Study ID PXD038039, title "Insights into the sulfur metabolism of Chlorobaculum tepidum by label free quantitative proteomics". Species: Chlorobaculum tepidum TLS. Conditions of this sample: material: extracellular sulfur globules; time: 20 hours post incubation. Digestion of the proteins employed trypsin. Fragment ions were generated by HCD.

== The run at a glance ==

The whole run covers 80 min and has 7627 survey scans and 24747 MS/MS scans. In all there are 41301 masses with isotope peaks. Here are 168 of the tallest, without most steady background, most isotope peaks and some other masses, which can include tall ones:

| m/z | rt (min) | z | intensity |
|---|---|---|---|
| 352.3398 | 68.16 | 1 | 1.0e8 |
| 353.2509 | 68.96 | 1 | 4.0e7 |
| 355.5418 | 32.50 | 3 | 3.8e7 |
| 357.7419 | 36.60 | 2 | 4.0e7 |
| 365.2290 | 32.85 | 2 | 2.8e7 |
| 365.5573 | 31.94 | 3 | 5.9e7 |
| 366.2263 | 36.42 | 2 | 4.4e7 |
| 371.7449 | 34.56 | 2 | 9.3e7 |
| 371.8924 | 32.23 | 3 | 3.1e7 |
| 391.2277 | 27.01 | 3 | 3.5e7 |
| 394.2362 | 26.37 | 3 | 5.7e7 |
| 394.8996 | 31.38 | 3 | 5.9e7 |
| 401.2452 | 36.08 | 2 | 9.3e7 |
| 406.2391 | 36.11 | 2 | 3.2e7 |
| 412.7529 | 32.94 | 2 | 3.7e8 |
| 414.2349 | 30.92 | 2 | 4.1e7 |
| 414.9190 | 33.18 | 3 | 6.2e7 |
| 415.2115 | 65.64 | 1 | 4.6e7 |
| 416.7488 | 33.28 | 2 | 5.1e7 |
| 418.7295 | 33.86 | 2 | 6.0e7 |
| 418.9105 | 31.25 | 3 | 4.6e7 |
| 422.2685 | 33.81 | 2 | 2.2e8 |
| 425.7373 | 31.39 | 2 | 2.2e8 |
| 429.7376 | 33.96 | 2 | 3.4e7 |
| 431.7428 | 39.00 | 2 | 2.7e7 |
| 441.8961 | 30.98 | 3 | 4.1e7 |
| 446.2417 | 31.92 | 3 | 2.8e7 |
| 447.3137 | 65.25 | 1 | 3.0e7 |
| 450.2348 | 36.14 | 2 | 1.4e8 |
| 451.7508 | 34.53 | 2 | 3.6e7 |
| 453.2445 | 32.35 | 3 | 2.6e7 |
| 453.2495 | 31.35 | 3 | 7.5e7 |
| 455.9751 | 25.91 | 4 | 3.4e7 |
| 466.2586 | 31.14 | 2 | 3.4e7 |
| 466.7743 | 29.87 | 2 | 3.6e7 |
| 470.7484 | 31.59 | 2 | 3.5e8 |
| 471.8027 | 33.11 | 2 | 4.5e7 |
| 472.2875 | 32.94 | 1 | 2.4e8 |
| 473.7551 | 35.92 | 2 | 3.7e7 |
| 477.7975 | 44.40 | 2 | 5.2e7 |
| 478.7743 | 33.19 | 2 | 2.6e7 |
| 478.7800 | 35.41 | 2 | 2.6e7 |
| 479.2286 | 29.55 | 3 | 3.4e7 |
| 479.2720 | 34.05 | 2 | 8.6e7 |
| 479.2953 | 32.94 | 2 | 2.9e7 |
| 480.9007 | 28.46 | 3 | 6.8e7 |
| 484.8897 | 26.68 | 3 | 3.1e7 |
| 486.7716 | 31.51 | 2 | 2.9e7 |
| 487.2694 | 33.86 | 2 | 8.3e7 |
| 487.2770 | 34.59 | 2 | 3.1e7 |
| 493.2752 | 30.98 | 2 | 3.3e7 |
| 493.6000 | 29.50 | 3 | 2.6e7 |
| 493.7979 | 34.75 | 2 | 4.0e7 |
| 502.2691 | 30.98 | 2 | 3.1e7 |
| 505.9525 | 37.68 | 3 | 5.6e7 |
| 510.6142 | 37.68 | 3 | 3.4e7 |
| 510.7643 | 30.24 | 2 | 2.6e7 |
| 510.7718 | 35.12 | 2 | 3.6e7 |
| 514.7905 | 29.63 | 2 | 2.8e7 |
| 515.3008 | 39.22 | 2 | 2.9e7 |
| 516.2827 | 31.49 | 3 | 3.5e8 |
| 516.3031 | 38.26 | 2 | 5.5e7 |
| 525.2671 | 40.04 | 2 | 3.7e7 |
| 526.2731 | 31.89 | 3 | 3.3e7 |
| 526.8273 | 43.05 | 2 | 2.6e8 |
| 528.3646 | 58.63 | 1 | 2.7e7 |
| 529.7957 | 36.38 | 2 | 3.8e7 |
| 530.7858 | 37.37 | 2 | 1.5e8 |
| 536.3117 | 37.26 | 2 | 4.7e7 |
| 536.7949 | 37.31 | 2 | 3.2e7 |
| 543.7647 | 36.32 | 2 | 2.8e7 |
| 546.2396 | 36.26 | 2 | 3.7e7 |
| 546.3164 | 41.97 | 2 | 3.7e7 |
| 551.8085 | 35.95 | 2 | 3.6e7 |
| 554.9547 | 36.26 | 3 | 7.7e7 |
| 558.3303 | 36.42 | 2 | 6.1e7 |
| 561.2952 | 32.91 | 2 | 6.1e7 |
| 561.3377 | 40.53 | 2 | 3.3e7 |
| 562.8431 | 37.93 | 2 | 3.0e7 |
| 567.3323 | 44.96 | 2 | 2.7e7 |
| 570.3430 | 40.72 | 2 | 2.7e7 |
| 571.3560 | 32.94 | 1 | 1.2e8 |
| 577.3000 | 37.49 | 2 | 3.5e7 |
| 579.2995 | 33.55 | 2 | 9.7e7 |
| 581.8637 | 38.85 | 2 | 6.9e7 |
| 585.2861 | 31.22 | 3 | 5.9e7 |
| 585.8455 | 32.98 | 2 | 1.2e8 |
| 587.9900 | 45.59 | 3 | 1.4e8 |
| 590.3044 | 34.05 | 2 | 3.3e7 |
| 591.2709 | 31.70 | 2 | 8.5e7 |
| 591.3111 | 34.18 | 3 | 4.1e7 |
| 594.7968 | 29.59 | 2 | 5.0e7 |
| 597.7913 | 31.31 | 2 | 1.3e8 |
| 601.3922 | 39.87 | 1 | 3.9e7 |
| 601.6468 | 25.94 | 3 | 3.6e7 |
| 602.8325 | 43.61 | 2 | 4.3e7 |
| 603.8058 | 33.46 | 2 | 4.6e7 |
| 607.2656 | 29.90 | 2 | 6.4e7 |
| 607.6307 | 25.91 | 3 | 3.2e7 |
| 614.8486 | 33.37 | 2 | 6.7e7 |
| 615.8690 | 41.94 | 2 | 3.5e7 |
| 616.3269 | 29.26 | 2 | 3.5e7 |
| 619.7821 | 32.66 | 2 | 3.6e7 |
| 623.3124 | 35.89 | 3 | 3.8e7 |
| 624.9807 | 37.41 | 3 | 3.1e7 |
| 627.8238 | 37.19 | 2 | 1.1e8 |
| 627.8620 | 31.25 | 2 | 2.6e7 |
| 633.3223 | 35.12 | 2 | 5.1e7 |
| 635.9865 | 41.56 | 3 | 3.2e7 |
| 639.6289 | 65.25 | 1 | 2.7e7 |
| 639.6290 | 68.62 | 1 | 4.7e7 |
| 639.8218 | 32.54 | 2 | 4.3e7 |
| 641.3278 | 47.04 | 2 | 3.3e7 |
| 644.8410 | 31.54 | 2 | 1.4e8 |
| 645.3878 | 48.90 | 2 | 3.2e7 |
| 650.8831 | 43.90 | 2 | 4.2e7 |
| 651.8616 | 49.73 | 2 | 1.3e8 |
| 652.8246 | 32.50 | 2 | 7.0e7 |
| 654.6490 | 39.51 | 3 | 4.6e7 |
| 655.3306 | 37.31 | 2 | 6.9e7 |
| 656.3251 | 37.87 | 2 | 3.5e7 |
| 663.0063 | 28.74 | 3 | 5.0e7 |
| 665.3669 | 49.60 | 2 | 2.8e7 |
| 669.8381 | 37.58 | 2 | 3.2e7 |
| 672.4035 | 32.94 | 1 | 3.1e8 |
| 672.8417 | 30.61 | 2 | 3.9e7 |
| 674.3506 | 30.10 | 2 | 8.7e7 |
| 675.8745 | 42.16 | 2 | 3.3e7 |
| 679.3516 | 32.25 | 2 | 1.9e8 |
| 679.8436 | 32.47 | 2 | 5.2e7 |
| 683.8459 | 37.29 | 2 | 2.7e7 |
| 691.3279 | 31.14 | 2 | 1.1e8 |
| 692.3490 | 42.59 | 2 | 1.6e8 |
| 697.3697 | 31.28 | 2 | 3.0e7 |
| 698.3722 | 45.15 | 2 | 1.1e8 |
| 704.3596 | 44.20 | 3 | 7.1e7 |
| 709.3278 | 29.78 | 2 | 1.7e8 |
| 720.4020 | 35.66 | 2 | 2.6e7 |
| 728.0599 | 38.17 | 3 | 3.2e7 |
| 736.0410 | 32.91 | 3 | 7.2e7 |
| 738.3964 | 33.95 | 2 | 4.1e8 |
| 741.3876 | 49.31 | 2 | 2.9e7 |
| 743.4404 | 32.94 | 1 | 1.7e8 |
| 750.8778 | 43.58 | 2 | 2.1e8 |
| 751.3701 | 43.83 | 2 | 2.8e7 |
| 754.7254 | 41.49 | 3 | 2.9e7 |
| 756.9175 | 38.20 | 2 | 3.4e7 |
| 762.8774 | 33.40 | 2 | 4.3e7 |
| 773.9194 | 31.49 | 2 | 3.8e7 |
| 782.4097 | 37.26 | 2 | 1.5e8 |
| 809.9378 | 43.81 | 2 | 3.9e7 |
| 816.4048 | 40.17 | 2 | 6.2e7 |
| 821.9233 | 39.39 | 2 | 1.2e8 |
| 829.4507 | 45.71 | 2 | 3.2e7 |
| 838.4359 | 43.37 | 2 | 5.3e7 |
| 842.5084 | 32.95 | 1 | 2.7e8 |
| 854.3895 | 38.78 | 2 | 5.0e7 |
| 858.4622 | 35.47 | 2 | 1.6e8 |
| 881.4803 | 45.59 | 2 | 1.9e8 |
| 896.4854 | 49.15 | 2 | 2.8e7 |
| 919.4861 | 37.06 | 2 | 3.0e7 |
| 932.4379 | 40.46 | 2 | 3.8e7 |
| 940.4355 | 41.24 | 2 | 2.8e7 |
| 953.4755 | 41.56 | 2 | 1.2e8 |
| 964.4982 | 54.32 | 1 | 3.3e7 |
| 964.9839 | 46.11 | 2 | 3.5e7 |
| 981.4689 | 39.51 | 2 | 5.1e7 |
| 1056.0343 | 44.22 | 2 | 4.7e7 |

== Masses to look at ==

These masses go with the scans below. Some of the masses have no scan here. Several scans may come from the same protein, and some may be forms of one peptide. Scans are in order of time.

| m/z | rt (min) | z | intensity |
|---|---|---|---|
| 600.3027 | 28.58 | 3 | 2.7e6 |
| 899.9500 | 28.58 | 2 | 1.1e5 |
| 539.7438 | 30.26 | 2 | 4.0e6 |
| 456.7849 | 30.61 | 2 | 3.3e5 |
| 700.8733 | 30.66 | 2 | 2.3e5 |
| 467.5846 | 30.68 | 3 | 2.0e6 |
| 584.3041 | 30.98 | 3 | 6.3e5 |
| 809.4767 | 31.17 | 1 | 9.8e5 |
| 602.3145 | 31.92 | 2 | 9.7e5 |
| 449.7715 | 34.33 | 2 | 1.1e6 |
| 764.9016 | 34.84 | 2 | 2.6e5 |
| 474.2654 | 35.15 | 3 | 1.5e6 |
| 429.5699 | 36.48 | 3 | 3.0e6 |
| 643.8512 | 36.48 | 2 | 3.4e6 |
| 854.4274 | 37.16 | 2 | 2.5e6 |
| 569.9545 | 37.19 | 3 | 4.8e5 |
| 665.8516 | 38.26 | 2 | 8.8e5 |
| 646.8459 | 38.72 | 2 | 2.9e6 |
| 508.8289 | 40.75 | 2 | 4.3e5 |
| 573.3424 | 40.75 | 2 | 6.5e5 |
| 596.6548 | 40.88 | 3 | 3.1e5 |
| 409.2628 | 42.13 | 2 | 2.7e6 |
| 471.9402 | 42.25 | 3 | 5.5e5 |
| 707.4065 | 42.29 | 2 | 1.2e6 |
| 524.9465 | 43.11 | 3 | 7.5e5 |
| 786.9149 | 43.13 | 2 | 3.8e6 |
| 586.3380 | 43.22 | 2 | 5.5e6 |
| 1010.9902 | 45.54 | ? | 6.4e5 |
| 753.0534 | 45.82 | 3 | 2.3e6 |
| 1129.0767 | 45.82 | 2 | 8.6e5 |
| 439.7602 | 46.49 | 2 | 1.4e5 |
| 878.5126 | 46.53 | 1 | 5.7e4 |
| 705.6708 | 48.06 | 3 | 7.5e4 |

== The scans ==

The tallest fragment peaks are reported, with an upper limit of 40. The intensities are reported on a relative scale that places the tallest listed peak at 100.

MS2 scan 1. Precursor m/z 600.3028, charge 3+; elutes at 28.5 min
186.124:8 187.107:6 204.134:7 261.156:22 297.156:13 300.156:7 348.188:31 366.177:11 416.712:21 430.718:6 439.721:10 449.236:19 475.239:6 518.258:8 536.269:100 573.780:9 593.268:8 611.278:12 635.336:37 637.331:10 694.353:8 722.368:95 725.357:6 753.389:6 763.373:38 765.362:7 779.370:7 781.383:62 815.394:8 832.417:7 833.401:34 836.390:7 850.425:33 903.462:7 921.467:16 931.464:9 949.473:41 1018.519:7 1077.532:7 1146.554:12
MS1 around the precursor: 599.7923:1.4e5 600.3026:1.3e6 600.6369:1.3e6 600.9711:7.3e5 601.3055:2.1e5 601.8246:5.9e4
Call: GIEVHTGSPAQSVSTSGGK (99%)
Protein: Protoporphyrinogen oxidase, putative (CT1898, Q8KB91)
Peak identities: 186.124 [y2-H2O] | 187.107 [y2-NH3] | 204.134 [y2] | 261.156 [y3] | 297.156 [int. PAQ] | 300.156 [b3] | 348.188 [y4] | 366.177 [int. EVH] | 416.712 [y9-H2O++] | 430.718 [b9-H2O++] | 439.721 [b9++] | 449.236 [y5] | 475.239 [b10++] | 518.258 [y6-H2O] | 536.269 [y6] | 573.780 [b12-H2O++] | 635.336 [y7] | 637.331 [b6] | 694.353 [b7] | 722.368 [y8] | 753.389 [a8] | 763.373 [b8-H2O] | 781.383 [b8] | 832.417 [y9-H2O] | 833.401 [y9-NH3] | 850.425 [y9] | 903.462 [y10-H2O] | 921.467 [y10] | 931.464 [b10-H2O] | 949.473 [b10] | 1018.519 [y11] | 1077.532 [b11] | 1146.554 [b12-H2O]

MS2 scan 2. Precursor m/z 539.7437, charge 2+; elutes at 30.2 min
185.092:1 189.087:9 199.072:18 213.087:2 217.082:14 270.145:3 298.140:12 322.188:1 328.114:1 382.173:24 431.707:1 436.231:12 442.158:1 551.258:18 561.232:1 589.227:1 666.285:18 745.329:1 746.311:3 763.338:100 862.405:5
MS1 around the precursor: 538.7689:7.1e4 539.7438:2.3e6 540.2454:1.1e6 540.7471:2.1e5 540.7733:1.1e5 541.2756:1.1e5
Call: DTVPDDNFR (99%)
Protein: Protoporphyrinogen oxidase, putative (CT1898, Q8KB91)
Peak identities: 185.092 [int. PD-CO] | 189.087 [a2] | 199.072 [b2-H2O] | 213.087 [int. PD] | 217.082 [b2] | 298.140 [b3-H2O] | 322.188 [y2] | 328.114 [int. PDD] | 382.173 [y6++] | 431.707 [y7++] | 436.231 [y3] | 442.158 [int. PDDN] | 551.258 [y4] | 589.227 [int. PDDNF] | 666.285 [y5] | 745.329 [y6-H2O] | 746.311 [y6-NH3] | 763.338 [y6] | 862.405 [y7]

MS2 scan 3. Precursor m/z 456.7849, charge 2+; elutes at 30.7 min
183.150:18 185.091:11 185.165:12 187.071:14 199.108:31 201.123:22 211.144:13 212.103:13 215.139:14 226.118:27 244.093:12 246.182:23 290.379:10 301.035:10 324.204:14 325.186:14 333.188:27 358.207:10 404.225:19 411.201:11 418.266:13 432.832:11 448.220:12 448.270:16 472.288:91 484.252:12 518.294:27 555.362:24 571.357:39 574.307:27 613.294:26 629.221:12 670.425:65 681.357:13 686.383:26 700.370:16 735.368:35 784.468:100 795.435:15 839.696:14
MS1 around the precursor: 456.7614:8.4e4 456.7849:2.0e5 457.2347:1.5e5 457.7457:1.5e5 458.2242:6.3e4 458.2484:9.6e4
Call: KNVVPSLR (99%)
Protein: Protoporphyrinogen oxidase, putative (CT1898, Q8KB91)
Peak identities: 185.091 [int. PS] | 201.123 [int. SL] | 226.118 [b2-NH3] | 324.204 [b3-H2O] | 325.186 [b3-NH3] | 358.207 [y3-NH3] | 448.270 [p-NH3++] | 472.288 [y4] | 571.357 [y5] | 670.425 [y6] | 784.468 [y7]

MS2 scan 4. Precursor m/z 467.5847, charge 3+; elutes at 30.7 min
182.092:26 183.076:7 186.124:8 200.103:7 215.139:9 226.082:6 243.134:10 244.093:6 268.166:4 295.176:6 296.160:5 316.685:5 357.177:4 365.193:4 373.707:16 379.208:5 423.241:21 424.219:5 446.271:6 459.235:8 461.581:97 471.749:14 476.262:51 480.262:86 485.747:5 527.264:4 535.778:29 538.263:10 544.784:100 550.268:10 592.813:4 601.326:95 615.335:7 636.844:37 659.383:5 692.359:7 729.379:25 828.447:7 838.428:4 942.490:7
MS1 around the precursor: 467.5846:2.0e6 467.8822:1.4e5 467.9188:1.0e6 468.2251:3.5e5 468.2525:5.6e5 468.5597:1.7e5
Call: QALENVNRPGFR (99%)
Protein: Bacteriochlorophyll synthase, 34 kDa subunit (bchG, H2VFJ6)
Peak identities: 182.092 [b2-H2O] | 183.076 [b2-NH3] | 200.103 [b2] | 215.139 [int. LE-CO] | 226.082 [int. EN-H2O] | 243.134 [int. LE] | 244.093 [int. EN] | 295.176 [b3-H2O] | 296.160 [b3-NH3] | 316.685 [y5++] | 357.177 [int. LEN] | 365.193 [y6-NH3++] | 373.707 [y6++] | 379.208 [y3] | 423.241 [y7++] | 424.219 [b4-H2O] | 459.235 [y4-NH3] | 461.581 [p-H2O+++] | 471.749 [y8-NH3++] | 476.262 [y4] | 480.262 [y8++] | 535.778 [y9-H2O++] | 538.263 [b5-H2O] | 544.784 [y9++] | 592.813 [y10-NH3++] | 601.326 [y10++] | 615.335 [y5-NH3] | 636.844 [y11++] | 729.379 [y6-NH3] | 828.447 [y7-NH3] | 942.490 [y8-NH3]

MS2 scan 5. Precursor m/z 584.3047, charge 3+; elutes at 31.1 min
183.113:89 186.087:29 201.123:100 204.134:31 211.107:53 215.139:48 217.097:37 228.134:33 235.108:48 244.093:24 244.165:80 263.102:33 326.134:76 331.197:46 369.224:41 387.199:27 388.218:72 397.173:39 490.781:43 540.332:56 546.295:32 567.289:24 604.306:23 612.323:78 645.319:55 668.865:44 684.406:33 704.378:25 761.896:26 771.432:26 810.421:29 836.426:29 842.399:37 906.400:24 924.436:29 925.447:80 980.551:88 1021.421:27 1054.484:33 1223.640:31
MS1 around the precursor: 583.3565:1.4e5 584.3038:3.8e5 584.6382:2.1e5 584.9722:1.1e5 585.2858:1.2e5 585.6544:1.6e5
Call: EVDAINEPERPIPSGK (90%)
Protein: Bacteriochlorophyll synthase, 34 kDa subunit (bchG, H2VFJ6)
Peak identities: 201.123 [a2] | 204.134 [y2] | 211.107 [b2-H2O] | 228.134 [int. IN] | 244.093 [int. NE] | 326.134 [b3-H2O] | 388.218 [y4] | 397.173 [b4-H2O] | 490.781 [y9++] | 546.295 [y10-H2O++] | 612.323 [y11++] | 668.865 [y12++] | 704.378 [y13++] | 761.896 [y14++] | 980.551 [y9] | 1223.640 [y11]

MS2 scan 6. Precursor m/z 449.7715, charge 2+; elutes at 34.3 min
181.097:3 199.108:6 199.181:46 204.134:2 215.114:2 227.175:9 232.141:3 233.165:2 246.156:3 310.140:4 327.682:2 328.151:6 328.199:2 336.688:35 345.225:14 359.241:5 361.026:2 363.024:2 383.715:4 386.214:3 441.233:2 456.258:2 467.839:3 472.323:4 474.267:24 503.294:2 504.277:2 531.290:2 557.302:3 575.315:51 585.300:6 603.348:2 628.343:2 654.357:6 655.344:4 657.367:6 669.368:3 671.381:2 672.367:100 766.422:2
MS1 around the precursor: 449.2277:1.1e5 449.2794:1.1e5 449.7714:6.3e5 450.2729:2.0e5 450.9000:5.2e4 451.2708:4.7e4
Call: IIPTELGR (99%)
Protein: DNA topoisomerase 1 (topA, Q8KGB3)
Peak identities: 181.097 [int. PT-H2O] | 199.108 [int. PT] | 199.181 [a2] | 215.114 [y2-NH3] | 227.175 [b2] | 232.141 [y2] | 310.140 [int. PTE-H2O] | 327.682 [y6-H2O++] | 328.151 [int. PTE] | 328.199 [y3-NH3] | 336.688 [y6++] | 345.225 [y3] | 441.233 [int. IPTE] | 456.258 [y4-H2O] | 474.267 [y4] | 557.302 [y5-H2O] | 575.315 [y5] | 654.357 [y6-H2O] | 655.344 [y6-NH3] | 672.367 [y6]

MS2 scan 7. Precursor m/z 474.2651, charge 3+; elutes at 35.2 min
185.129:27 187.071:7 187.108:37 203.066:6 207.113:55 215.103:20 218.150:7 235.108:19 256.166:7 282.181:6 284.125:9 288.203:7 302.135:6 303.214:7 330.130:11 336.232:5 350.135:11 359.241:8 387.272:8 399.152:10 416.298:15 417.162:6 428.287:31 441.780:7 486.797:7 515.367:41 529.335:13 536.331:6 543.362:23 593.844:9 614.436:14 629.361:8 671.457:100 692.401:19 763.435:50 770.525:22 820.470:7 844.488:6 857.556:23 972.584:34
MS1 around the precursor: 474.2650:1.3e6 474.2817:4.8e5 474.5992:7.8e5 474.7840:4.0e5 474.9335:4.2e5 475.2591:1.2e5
Call: YADVDSVGVVIRK (99%)
Protein: Protoporphyrinogen oxidase, putative (CT1898, Q8KB91)
Peak identities: 187.071 [int. AD] | 187.108 [int. SV] | 203.066 [int. DS] | 207.113 [a2] | 215.103 [int. DV] | 235.108 [b2] | 284.125 [int. VDS-H2O] | 302.135 [int. VDS] | 303.214 [y2] | 330.130 [int. DVD] | 336.232 [y6++] | 350.135 [b3] | 416.298 [y3] | 417.162 [int. DVDS] | 486.797 [y9++] | 515.367 [y4] | 536.331 [y10++] | 593.844 [y11++] | 614.436 [y5] | 629.361 [y12++] | 671.457 [y6] | 770.525 [y7] | 857.556 [y8] | 972.584 [y9]
Likely also present: ALAYTPLAK, 2+, precursor 474.28. Ions: 185.129 [b2] | 218.150 [y2] | 256.166 [b3] | 428.287 [y4] | 529.335 [y5] | 692.401 [y6] | 763.435 [y7]

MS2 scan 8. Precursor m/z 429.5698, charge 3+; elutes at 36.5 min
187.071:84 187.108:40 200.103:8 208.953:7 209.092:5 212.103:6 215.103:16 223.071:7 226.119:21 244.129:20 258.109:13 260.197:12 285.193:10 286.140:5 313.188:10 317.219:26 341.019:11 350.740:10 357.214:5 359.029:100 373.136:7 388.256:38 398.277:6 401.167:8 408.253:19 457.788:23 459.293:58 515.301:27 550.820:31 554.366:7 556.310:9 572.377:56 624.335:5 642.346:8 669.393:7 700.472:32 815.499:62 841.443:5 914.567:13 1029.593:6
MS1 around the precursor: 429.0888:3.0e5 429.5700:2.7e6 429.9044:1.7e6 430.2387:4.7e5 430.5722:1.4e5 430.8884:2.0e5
Call: DAADVDKLAAGLK (99%)
Protein: Large ribosomal subunit protein uL10 (rplJ, Q8KG17)
Peak identities: 187.071 [b2] | 187.108 [int. DV-CO] | 200.103 [int. AAG] | 215.103 [int. DV] | 244.129 [int. DK] | 258.109 [b3] | 260.197 [y2] | 286.140 [int. ADV] | 313.188 [int. LAAG] | 317.219 [y3] | 350.740 [y7++] | 357.214 [int. DKL] | 373.136 [b4] | 388.256 [y4] | 401.167 [int. ADVD] | 408.253 [y8++] | 457.788 [y9++] | 459.293 [y5] | 515.301 [y10++] | 550.820 [y11++] | 572.377 [y6] | 700.472 [y7] | 815.499 [y8] | 914.567 [y9] | 1029.593 [y10]

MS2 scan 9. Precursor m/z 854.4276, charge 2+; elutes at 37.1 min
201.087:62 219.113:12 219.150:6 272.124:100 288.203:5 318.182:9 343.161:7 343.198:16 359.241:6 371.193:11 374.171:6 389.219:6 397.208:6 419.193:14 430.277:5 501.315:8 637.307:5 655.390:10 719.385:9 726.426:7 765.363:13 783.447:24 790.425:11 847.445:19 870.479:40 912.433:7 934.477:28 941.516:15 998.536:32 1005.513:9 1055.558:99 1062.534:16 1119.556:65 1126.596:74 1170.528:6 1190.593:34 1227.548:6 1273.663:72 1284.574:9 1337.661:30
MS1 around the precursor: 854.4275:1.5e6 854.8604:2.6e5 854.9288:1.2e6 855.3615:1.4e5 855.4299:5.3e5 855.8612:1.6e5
Call: AEAVFAGGASGAAM(+15.99)AAALR (99%)
Protein: Cysteine synthase/cystathionine beta-synthase family protein (CT1921, Q8KB68)
Peak identities: 201.087 [b2] | 219.113 [int. FA] | 272.124 [b3] | 288.203 [y2] | 318.182 [int. AVF] | 343.198 [a4] | 359.241 [y3] | 371.193 [b4] | 389.219 [int. AVFA] | 430.277 [y4] | 501.315 [y5] | 655.390 [y7-CH4SO] | 719.385 [y7] | 726.426 [y8-CH4SO] | 783.447 [y9-CH4SO] | 790.425 [y8] | 847.445 [y9] | 870.479 [y10-CH4SO] | 934.477 [y10] | 941.516 [y11-CH4SO] | 998.536 [y12-CH4SO] | 1005.513 [y11] | 1055.558 [y13-CH4SO] | 1062.534 [y12] | 1119.556 [y13] | 1126.596 [y14-CH4SO] | 1190.593 [y14] | 1273.663 [y15-CH4SO] | 1337.661 [y15]

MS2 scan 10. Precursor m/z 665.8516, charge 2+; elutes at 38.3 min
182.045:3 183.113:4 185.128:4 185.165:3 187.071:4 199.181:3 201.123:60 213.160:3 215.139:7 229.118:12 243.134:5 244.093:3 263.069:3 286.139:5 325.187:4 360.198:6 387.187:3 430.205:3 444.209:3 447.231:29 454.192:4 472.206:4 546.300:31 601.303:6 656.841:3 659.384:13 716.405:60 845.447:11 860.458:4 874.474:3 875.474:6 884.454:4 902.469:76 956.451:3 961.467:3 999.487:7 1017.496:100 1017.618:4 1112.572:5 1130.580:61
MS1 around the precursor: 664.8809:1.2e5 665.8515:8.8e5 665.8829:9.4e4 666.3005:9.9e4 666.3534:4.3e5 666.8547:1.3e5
Call: SIIDGEGLVSANR (99%)
Protein: Histidinol-phosphatase (imp, Q8KCJ1)
Peak identities: 183.113 [b2-H2O] | 185.165 [int. LV-CO] | 187.071 [int. GE] | 201.123 [b2] | 213.160 [int. LV] | 229.118 [int. ID] | 244.093 [int. GEG] | 286.139 [int. IDG] | 360.198 [y3] | 430.205 [y4-NH3] | 447.231 [y4] | 546.300 [y5] | 656.841 [p-H2O++] | 659.384 [y6] | 716.405 [y7] | 845.447 [y8] | 884.454 [y9-H2O] | 902.469 [y9] | 999.487 [y10-H2O] | 1017.496 [y10] | 1112.572 [y11-H2O] | 1130.580 [y11]

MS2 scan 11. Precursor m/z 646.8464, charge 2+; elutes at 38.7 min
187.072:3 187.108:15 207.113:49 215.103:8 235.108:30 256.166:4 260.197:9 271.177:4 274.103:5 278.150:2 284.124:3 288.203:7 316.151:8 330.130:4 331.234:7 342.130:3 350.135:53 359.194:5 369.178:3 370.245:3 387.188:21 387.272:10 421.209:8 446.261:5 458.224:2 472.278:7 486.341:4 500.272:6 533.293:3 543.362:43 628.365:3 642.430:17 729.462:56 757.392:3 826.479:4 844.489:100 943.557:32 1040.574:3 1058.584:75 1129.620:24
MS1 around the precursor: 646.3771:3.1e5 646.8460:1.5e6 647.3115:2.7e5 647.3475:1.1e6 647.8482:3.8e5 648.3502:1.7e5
Compared with scan 7, this peptide measures about 128.10 Da lighter. Recurring here: that scan's b2 and b3. Moved by the same mass: that scan's y3 to 288.203 (y2 here), y4 to 387.272 (y3 here), y5 to 486.341 (y4 here), y6 to 543.362 (y5 here), y7 to 642.430 (y6 here).
Call: YADVDSVGVVIR (99%)
Protein: Protoporphyrinogen oxidase, putative (CT1898, Q8KB91)
Peak identities: 187.072 [int. AD] | 187.108 [int. SV] | 207.113 [a2] | 215.103 [int. DV] | 235.108 [b2] | 256.166 [int. VGV] | 271.177 [y2-NH3] | 288.203 [y2] | 330.130 [int. DVD] | 350.135 [b3] | 370.245 [y3-NH3] | 387.272 [y3] | 472.278 [y9++] | 486.341 [y4] | 543.362 [y5] | 642.430 [y6] | 729.462 [y7] | 826.479 [y8-H2O] | 844.489 [y8] | 943.557 [y9] | 1040.574 [y10-H2O] | 1058.584 [y10] | 1129.620 [y11]

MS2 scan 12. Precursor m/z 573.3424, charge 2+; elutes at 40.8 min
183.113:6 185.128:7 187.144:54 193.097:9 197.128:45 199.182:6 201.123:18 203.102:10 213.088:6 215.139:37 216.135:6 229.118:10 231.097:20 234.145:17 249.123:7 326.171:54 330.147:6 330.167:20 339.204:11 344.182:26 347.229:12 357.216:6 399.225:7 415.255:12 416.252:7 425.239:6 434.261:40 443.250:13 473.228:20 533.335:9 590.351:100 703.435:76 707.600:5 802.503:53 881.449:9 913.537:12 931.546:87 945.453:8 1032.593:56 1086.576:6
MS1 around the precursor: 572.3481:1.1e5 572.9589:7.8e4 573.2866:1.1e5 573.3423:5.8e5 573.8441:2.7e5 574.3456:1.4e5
Call: ITEVLGVSLSK (99%)
Protein: Protoporphyrinogen oxidase, putative (CT1898, Q8KB91)
Peak identities: 183.113 [int. SL-H2O] | 187.144 [a2] | 197.128 [b2-H2O] | 201.123 [int. SL] | 203.102 [int. TE-CO] | 213.088 [int. TE-H2O] | 215.139 [b2] | 216.135 [y2-H2O] | 229.118 [int. EV] | 231.097 [int. TE] | 234.145 [y2] | 326.171 [b3-H2O] | 330.167 [int. TEV] | 344.182 [b3] | 347.229 [y3] | 357.216 [int. LGVS] | 399.225 [int. EVLG] | 415.255 [a4] | 416.252 [y4-H2O] | 425.239 [b4-H2O] | 434.261 [y4] | 443.250 [b4] | 590.351 [y6] | 703.435 [y7] | 802.503 [y8] | 913.537 [y9-H2O] | 931.546 [y9] | 1032.593 [y10]

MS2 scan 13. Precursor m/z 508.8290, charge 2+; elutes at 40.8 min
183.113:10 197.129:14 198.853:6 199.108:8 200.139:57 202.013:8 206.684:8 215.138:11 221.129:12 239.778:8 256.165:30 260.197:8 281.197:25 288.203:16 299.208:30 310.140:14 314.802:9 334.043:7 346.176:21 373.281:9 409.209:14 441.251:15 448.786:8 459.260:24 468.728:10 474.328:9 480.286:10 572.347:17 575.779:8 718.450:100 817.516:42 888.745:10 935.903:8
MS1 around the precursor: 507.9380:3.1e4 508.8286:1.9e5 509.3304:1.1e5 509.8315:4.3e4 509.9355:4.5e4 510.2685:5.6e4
Call: AKVPFTLLK (99%)
Protein: Protoporphyrinogen oxidase, putative (CT1898, Q8KB91)
Peak identities: 183.113 [b2-NH3] | 197.129 [int. VP] | 200.139 [b2] | 215.138 [int. TL] | 260.197 [y2] | 281.197 [b3-H2O] | 299.208 [b3] | 346.176 [int. PFT] | 373.281 [y3] | 459.260 [int. PFTL] | 474.328 [y4] | 572.347 [int. PFTLL] | 718.450 [y6] | 817.516 [y7]

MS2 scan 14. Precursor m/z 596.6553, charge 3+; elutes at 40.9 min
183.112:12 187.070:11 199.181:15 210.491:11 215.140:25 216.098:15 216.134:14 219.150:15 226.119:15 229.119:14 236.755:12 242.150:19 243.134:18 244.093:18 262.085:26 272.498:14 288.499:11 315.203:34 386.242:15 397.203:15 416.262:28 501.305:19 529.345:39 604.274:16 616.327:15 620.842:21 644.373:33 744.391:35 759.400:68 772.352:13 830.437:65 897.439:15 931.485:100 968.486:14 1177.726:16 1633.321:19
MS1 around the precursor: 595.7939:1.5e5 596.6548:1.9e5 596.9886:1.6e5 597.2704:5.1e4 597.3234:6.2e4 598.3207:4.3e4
Call: SKTALDQITADDILQR (99%)
Protein: Cysteine synthase/cystathionine beta-synthase family protein (CT1921, Q8KB68)
Peak identities: 187.070 [int. AD] | 215.140 [int. IT] | 216.098 [int. DQ-CO] | 216.134 [b2] | 229.119 [int. LD] | 242.150 [b5-H2O++] | 244.093 [int. DQ] | 416.262 [y3] | 501.305 [b5] | 529.345 [y4] | 616.327 [b6] | 644.373 [y5] | 744.391 [b7] | 759.400 [y6] | 830.437 [y7] | 931.485 [y8]

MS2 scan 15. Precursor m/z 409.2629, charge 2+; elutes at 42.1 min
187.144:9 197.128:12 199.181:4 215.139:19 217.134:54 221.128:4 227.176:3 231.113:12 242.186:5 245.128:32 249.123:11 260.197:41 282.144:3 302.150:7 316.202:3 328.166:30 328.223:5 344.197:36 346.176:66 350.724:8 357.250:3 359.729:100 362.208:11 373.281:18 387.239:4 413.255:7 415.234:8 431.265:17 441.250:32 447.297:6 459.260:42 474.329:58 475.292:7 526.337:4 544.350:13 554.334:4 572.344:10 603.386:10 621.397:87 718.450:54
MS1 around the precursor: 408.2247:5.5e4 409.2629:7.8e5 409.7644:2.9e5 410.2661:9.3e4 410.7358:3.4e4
Against scan 13, the neutral mass is about 199.13 Da lighter. The peaks in common include that scan's y2, y3, y4 and y6.
Call: VPFTLLK (99%)
Protein: Protoporphyrinogen oxidase, putative (CT1898, Q8KB91)
Peak identities: 187.144 [int. TL-CO] | 197.128 [b2] | 199.181 [int. LL-CO] | 215.139 [int. TL] | 217.134 [int. PF-CO] | 221.128 [int. FT-CO] | 227.176 [int. LL] | 231.113 [int. FT-H2O] | 242.186 [y2-H2O] | 245.128 [int. PF] | 249.123 [int. FT] | 260.197 [y2] | 316.202 [a3] | 328.166 [int. PFT-H2O] | 328.223 [int. TLL] | 344.197 [b3] | 346.176 [int. PFT] | 350.724 [y6-H2O++] | 359.729 [y6++] | 362.208 [int. FTL] | 373.281 [y3] | 459.260 [int. PFTL] | 474.329 [y4] | 475.292 [int. FTLL] | 572.344 [int. PFTLL] | 603.386 [y5-H2O] | 621.397 [y5] | 718.450 [y6]

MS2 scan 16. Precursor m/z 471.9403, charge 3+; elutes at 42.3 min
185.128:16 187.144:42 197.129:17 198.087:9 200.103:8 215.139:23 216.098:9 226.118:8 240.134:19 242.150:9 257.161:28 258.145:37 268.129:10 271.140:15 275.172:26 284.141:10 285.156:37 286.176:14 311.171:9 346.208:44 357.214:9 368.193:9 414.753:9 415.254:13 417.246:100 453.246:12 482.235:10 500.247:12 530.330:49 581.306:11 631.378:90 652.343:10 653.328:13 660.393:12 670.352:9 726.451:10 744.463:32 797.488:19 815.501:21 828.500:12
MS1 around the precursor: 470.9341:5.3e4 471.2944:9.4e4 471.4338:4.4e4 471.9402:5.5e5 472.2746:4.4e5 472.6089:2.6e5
Call: NGLQSVALTIAAQK (99%)
Protein: Protoporphyrinogen oxidase, putative (CT1898, Q8KB91)
Peak identities: 185.128 [int. AL] | 187.144 [int. LT-CO] | 197.129 [int. LT-H2O] | 198.087 [int. QS-H2O] | 200.103 [int. AQ] | 215.139 [int. LT] | 216.098 [int. QS] | 242.150 [int. LQ] | 257.161 [a3] | 258.145 [y2-NH3] | 268.129 [b3-NH3] | 271.140 [int. AAQ] | 275.172 [y2] | 285.156 [b3] | 286.176 [int. ALT] | 346.208 [y3] | 357.214 [int. TIAA] | 417.246 [y4] | 482.235 [b5-H2O] | 500.247 [b5] | 530.330 [y5] | 581.306 [b6-H2O] | 631.378 [y6] | 652.343 [b7-H2O] | 653.328 [b7-NH3] | 670.352 [b7] | 726.451 [y7-H2O] | 744.463 [y7] | 797.488 [y8-H2O] | 815.501 [y8]

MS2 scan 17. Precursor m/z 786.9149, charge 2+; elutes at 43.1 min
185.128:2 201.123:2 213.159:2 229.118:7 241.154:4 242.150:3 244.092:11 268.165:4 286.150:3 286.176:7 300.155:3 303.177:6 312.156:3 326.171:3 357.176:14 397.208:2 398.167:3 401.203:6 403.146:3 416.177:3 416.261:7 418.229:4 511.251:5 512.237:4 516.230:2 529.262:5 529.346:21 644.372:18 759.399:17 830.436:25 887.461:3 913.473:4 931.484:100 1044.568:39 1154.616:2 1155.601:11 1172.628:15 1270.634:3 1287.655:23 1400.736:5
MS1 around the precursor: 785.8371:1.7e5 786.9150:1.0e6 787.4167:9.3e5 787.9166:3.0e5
Relative to scan 14, this peptide measures about 215.13 Da lighter. The peaks in common include that scan's y3, y4, y5, y6, y7 and y8. Moved by the same mass: that scan's b5 to 286.176 (b3 here), b6 to 401.203 (b4 here), b7 to 529.262 (b5 here).
Call: TALDQITADDILQR (99%)
Protein: Cysteine synthase/cystathionine beta-synthase family protein (CT1921, Q8KB68)
Peak identities: 185.128 [int. AL] | 201.123 [int. LD-CO] | 229.118 [int. LD] | 242.150 [int. QI] | 244.092 [int. DQ] | 268.165 [b3-H2O] | 286.150 [y2-NH3] | 286.176 [b3] | 300.155 [int. ALD] | 303.177 [y2] | 357.176 [int. LDQ] | 401.203 [b4] | 403.146 [int. TADD] | 416.261 [y3] | 511.251 [b5-H2O] | 512.237 [b5-NH3] | 529.262 [b5] | 529.346 [y4] | 644.372 [y5] | 759.399 [y6] | 830.436 [y7] | 913.473 [y8-H2O] | 931.484 [y8] | 1044.568 [y9] | 1154.616 [y10-H2O] | 1155.601 [y10-NH3] | 1172.628 [y10] | 1287.655 [y11] | 1400.736 [y12]

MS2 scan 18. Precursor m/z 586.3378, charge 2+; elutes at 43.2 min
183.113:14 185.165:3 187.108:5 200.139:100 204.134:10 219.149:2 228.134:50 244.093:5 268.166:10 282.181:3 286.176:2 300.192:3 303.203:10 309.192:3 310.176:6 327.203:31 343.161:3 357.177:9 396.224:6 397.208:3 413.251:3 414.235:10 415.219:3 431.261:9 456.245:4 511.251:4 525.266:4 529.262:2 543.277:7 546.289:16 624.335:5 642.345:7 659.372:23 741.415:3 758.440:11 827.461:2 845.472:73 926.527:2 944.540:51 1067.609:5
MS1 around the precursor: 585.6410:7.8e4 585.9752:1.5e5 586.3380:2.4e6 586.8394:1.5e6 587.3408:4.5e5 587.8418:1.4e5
Call: NLVSVIDQVGK (99%)
Protein: Large ribosomal subunit protein uL10 (rplJ, Q8KG17)
Peak identities: 187.108 [y2-NH3] | 200.139 [a2] | 204.134 [y2] | 228.134 [b2] | 244.093 [int. DQ] | 282.181 [int. LVS-H2O] | 286.176 [y3-NH3] | 300.192 [int. LVS] | 303.203 [y3] | 309.192 [b3-H2O] | 310.176 [b3-NH3] | 327.203 [b3] | 343.161 [int. DQV] | 357.177 [int. IDQ] | 396.224 [b4-H2O] | 397.208 [b4-NH3] | 413.251 [y4-H2O] | 414.235 [b4] | 415.219 [int. SVID] | 431.261 [y4] | 456.245 [int. VIDQ] | 529.262 [y5-NH3] | 546.289 [y5] | 642.345 [y6-NH3] | 659.372 [y6] | 741.415 [b7] | 758.440 [y7] | 827.461 [y8-H2O] | 845.472 [y8] | 926.527 [y9-H2O] | 944.540 [y9]

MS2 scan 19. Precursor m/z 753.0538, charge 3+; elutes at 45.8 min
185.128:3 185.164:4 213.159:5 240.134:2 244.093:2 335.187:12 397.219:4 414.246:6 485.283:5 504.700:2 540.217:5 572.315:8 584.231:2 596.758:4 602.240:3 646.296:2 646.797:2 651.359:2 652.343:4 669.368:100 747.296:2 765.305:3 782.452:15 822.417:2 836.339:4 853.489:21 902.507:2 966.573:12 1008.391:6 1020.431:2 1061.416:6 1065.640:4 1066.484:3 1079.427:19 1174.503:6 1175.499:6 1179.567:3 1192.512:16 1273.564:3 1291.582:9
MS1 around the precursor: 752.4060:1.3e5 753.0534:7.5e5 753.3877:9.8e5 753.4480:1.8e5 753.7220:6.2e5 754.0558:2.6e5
Call: TADGQEYAGDALVIALPSAPAAR (99%)
Protein: Protoporphyrinogen oxidase, putative (CT1898, Q8KB91)
Peak identities: 185.128 [int. AL] | 185.164 [int. LV-CO] | 213.159 [int. LV] | 240.134 [int. APA] | 244.093 [int. ADG] | 335.187 [y7++] | 397.219 [y4-NH3] | 414.246 [y4] | 485.283 [y5] | 572.315 [y6] | 584.231 [b6-H2O] | 602.240 [b6] | 651.359 [y7-H2O] | 652.343 [y7-NH3] | 669.368 [y7] | 747.296 [b7-H2O] | 765.305 [b7] | 782.452 [y8] | 836.339 [b8] | 853.489 [y9] | 966.573 [y10] | 1008.391 [b10] | 1061.416 [b11-H2O] | 1065.640 [y11] | 1079.427 [b11] | 1174.503 [b12-H2O] | 1175.499 [b12-H2O 13C] | 1192.512 [b12] | 1273.564 [b13-H2O] | 1291.582 [b13]

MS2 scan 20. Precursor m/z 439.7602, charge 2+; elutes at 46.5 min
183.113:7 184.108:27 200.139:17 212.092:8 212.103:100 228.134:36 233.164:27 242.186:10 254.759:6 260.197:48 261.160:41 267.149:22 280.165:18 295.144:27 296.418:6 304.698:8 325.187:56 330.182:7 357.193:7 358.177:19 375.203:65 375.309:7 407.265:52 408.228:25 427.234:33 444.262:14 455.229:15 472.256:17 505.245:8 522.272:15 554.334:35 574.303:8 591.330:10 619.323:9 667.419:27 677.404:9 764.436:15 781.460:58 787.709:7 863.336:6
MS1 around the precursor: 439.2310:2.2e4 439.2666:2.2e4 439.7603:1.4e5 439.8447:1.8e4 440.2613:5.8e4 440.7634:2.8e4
Call: PNLFFLK (99%)
Protein: Protoporphyrinogen oxidase, putative (CT1898, Q8KB91)
Peak identities: 184.108 [a2] | 200.139 [int. NL-CO] | 212.103 [b2] | 228.134 [int. NL] | 233.164 [int. LF-CO] | 242.186 [y2-H2O] | 260.197 [y2] | 261.160 [int. LF] | 267.149 [int. FF-CO] | 295.144 [int. FF] | 325.187 [b3] | 375.203 [int. NLF] | 407.265 [y3] | 408.228 [int. LFF] | 444.262 [a4] | 455.229 [b4-NH3] | 472.256 [b4] | 522.272 [int. NLFF] | 554.334 [y4] | 591.330 [a5] | 619.323 [b5] | 667.419 [y5] | 764.436 [y6-NH3] | 781.460 [y6]

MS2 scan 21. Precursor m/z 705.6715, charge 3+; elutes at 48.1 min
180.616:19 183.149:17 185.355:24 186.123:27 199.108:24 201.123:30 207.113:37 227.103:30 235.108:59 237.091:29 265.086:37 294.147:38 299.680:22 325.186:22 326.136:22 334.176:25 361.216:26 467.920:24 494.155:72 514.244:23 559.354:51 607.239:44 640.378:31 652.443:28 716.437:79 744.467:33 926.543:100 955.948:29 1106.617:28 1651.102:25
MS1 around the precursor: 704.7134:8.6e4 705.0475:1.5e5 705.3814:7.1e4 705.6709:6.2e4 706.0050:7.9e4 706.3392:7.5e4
Call: M(+31.99)TNDIFDISDNTPLVLM(+15.99)K (40%)
Protein: Cysteine synthase/cystathionine beta-synthase family protein (CT1921, Q8KB68), if the peptide is right
Peak identities: 237.091 [a2] | 265.086 [b2] | 294.147 [y2] | 494.155 [b4] | 607.239 [b5] | 652.443 [y6-CH4SO] | 716.437 [y6]

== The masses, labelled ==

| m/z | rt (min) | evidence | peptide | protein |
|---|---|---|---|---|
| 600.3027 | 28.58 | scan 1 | GIEVHTGSPAQSVSTSGGK | Protoporphyrinogen oxidase, putative (Q8KB91) |
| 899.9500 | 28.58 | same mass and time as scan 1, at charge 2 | GIEVHTGSPAQSVSTSGGK | Protoporphyrinogen oxidase, putative (Q8KB91) |
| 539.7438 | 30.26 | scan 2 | DTVPDDNFR | Protoporphyrinogen oxidase, putative (Q8KB91) |
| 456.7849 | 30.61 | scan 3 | KNVVPSLR | Protoporphyrinogen oxidase, putative (Q8KB91) |
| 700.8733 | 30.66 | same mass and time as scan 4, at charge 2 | QALENVNRPGFR | bchG |
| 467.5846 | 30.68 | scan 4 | QALENVNRPGFR | bchG |
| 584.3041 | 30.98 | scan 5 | EVDAINEPERPIPSGK | bchG |
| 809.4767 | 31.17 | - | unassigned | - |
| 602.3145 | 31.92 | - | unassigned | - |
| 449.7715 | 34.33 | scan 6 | IIPTELGR | topA |
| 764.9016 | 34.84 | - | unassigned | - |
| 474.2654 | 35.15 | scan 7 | YADVDSVGVVIRK | Protoporphyrinogen oxidase, putative (Q8KB91) |
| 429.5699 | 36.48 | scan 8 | DAADVDKLAAGLK | rplJ |
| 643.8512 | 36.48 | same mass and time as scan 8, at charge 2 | DAADVDKLAAGLK | rplJ |
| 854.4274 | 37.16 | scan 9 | AEAVFAGGASGAAM(+15.99)AAALR | Cysteine synthase/cystathionine beta-synthase family protein (Q8KB68) |
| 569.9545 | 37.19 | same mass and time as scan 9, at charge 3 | AEAVFAGGASGAAM(+15.99)AAALR | Cysteine synthase/cystathionine beta-synthase family protein (Q8KB68) |
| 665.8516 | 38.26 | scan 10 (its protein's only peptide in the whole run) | SIIDGEGLVSANR | imp (rests on one peptide) |
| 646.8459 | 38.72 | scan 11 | YADVDSVGVVIR | Protoporphyrinogen oxidase, putative (Q8KB91) |
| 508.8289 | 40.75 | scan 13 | AKVPFTLLK | Protoporphyrinogen oxidase, putative (Q8KB91) |
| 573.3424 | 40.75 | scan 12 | ITEVLGVSLSK | Protoporphyrinogen oxidase, putative (Q8KB91) |
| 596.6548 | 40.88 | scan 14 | SKTALDQITADDILQR | Cysteine synthase/cystathionine beta-synthase family protein (Q8KB68) |
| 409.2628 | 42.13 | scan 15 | VPFTLLK | Protoporphyrinogen oxidase, putative (Q8KB91) |
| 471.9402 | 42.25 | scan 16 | NGLQSVALTIAAQK | Protoporphyrinogen oxidase, putative (Q8KB91) |
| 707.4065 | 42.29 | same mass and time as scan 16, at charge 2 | NGLQSVALTIAAQK | Protoporphyrinogen oxidase, putative (Q8KB91) |
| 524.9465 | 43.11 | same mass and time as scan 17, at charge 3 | TALDQITADDILQR | Cysteine synthase/cystathionine beta-synthase family protein (Q8KB68) |
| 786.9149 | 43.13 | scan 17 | TALDQITADDILQR | Cysteine synthase/cystathionine beta-synthase family protein (Q8KB68) |
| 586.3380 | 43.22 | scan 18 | NLVSVIDQVGK | rplJ |
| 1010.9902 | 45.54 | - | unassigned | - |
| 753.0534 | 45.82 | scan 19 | TADGQEYAGDALVIALPSAPAAR | Protoporphyrinogen oxidase, putative (Q8KB91) |
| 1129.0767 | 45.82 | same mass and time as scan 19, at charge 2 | TADGQEYAGDALVIALPSAPAAR | Protoporphyrinogen oxidase, putative (Q8KB91) |
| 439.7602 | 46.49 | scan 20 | PNLFFLK | Protoporphyrinogen oxidase, putative (Q8KB91) |
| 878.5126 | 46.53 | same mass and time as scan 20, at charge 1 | PNLFFLK | Protoporphyrinogen oxidase, putative (Q8KB91) |
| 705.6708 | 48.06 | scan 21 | M(+31.99)TNDIFDISDNTPLVLM(+15.99)K (only a guess) | Cysteine synthase/cystathionine beta-synthase family protein (Q8KB68), if the peptide is right |

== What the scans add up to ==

- Scans 1, 2, 3, 7, 11, 12, 13, 15, 16, 19 and 20: 11 peptides of Protoporphyrinogen oxidase, putative (CT1898, Q8KB91). These scans cover residues 87-95, 116-122, 183-215, 220-242, 260-272, 297-305, 324-334 and 342-349 of its 399 residues.
- Scans 4 and 5: 2 peptides of Bacteriochlorophyll synthase, 34 kDa subunit (bchG, H2VFJ6). These scans cover residues 34-45 and 110-125 of its 330 residues.
- Scans 8 and 18: 2 peptides of Large ribosomal subunit protein uL10 (rplJ, Q8KG17). These scans cover residues 65-77 and 160-170 of its 173 residues.
- Scans 9, 14 and 17: 3 peptides of Cysteine synthase/cystathionine beta-synthase family protein (CT1921, Q8KB68). These scans cover residues 265-283 and 324-339 of its 456 residues. Scan 21 may belong here too.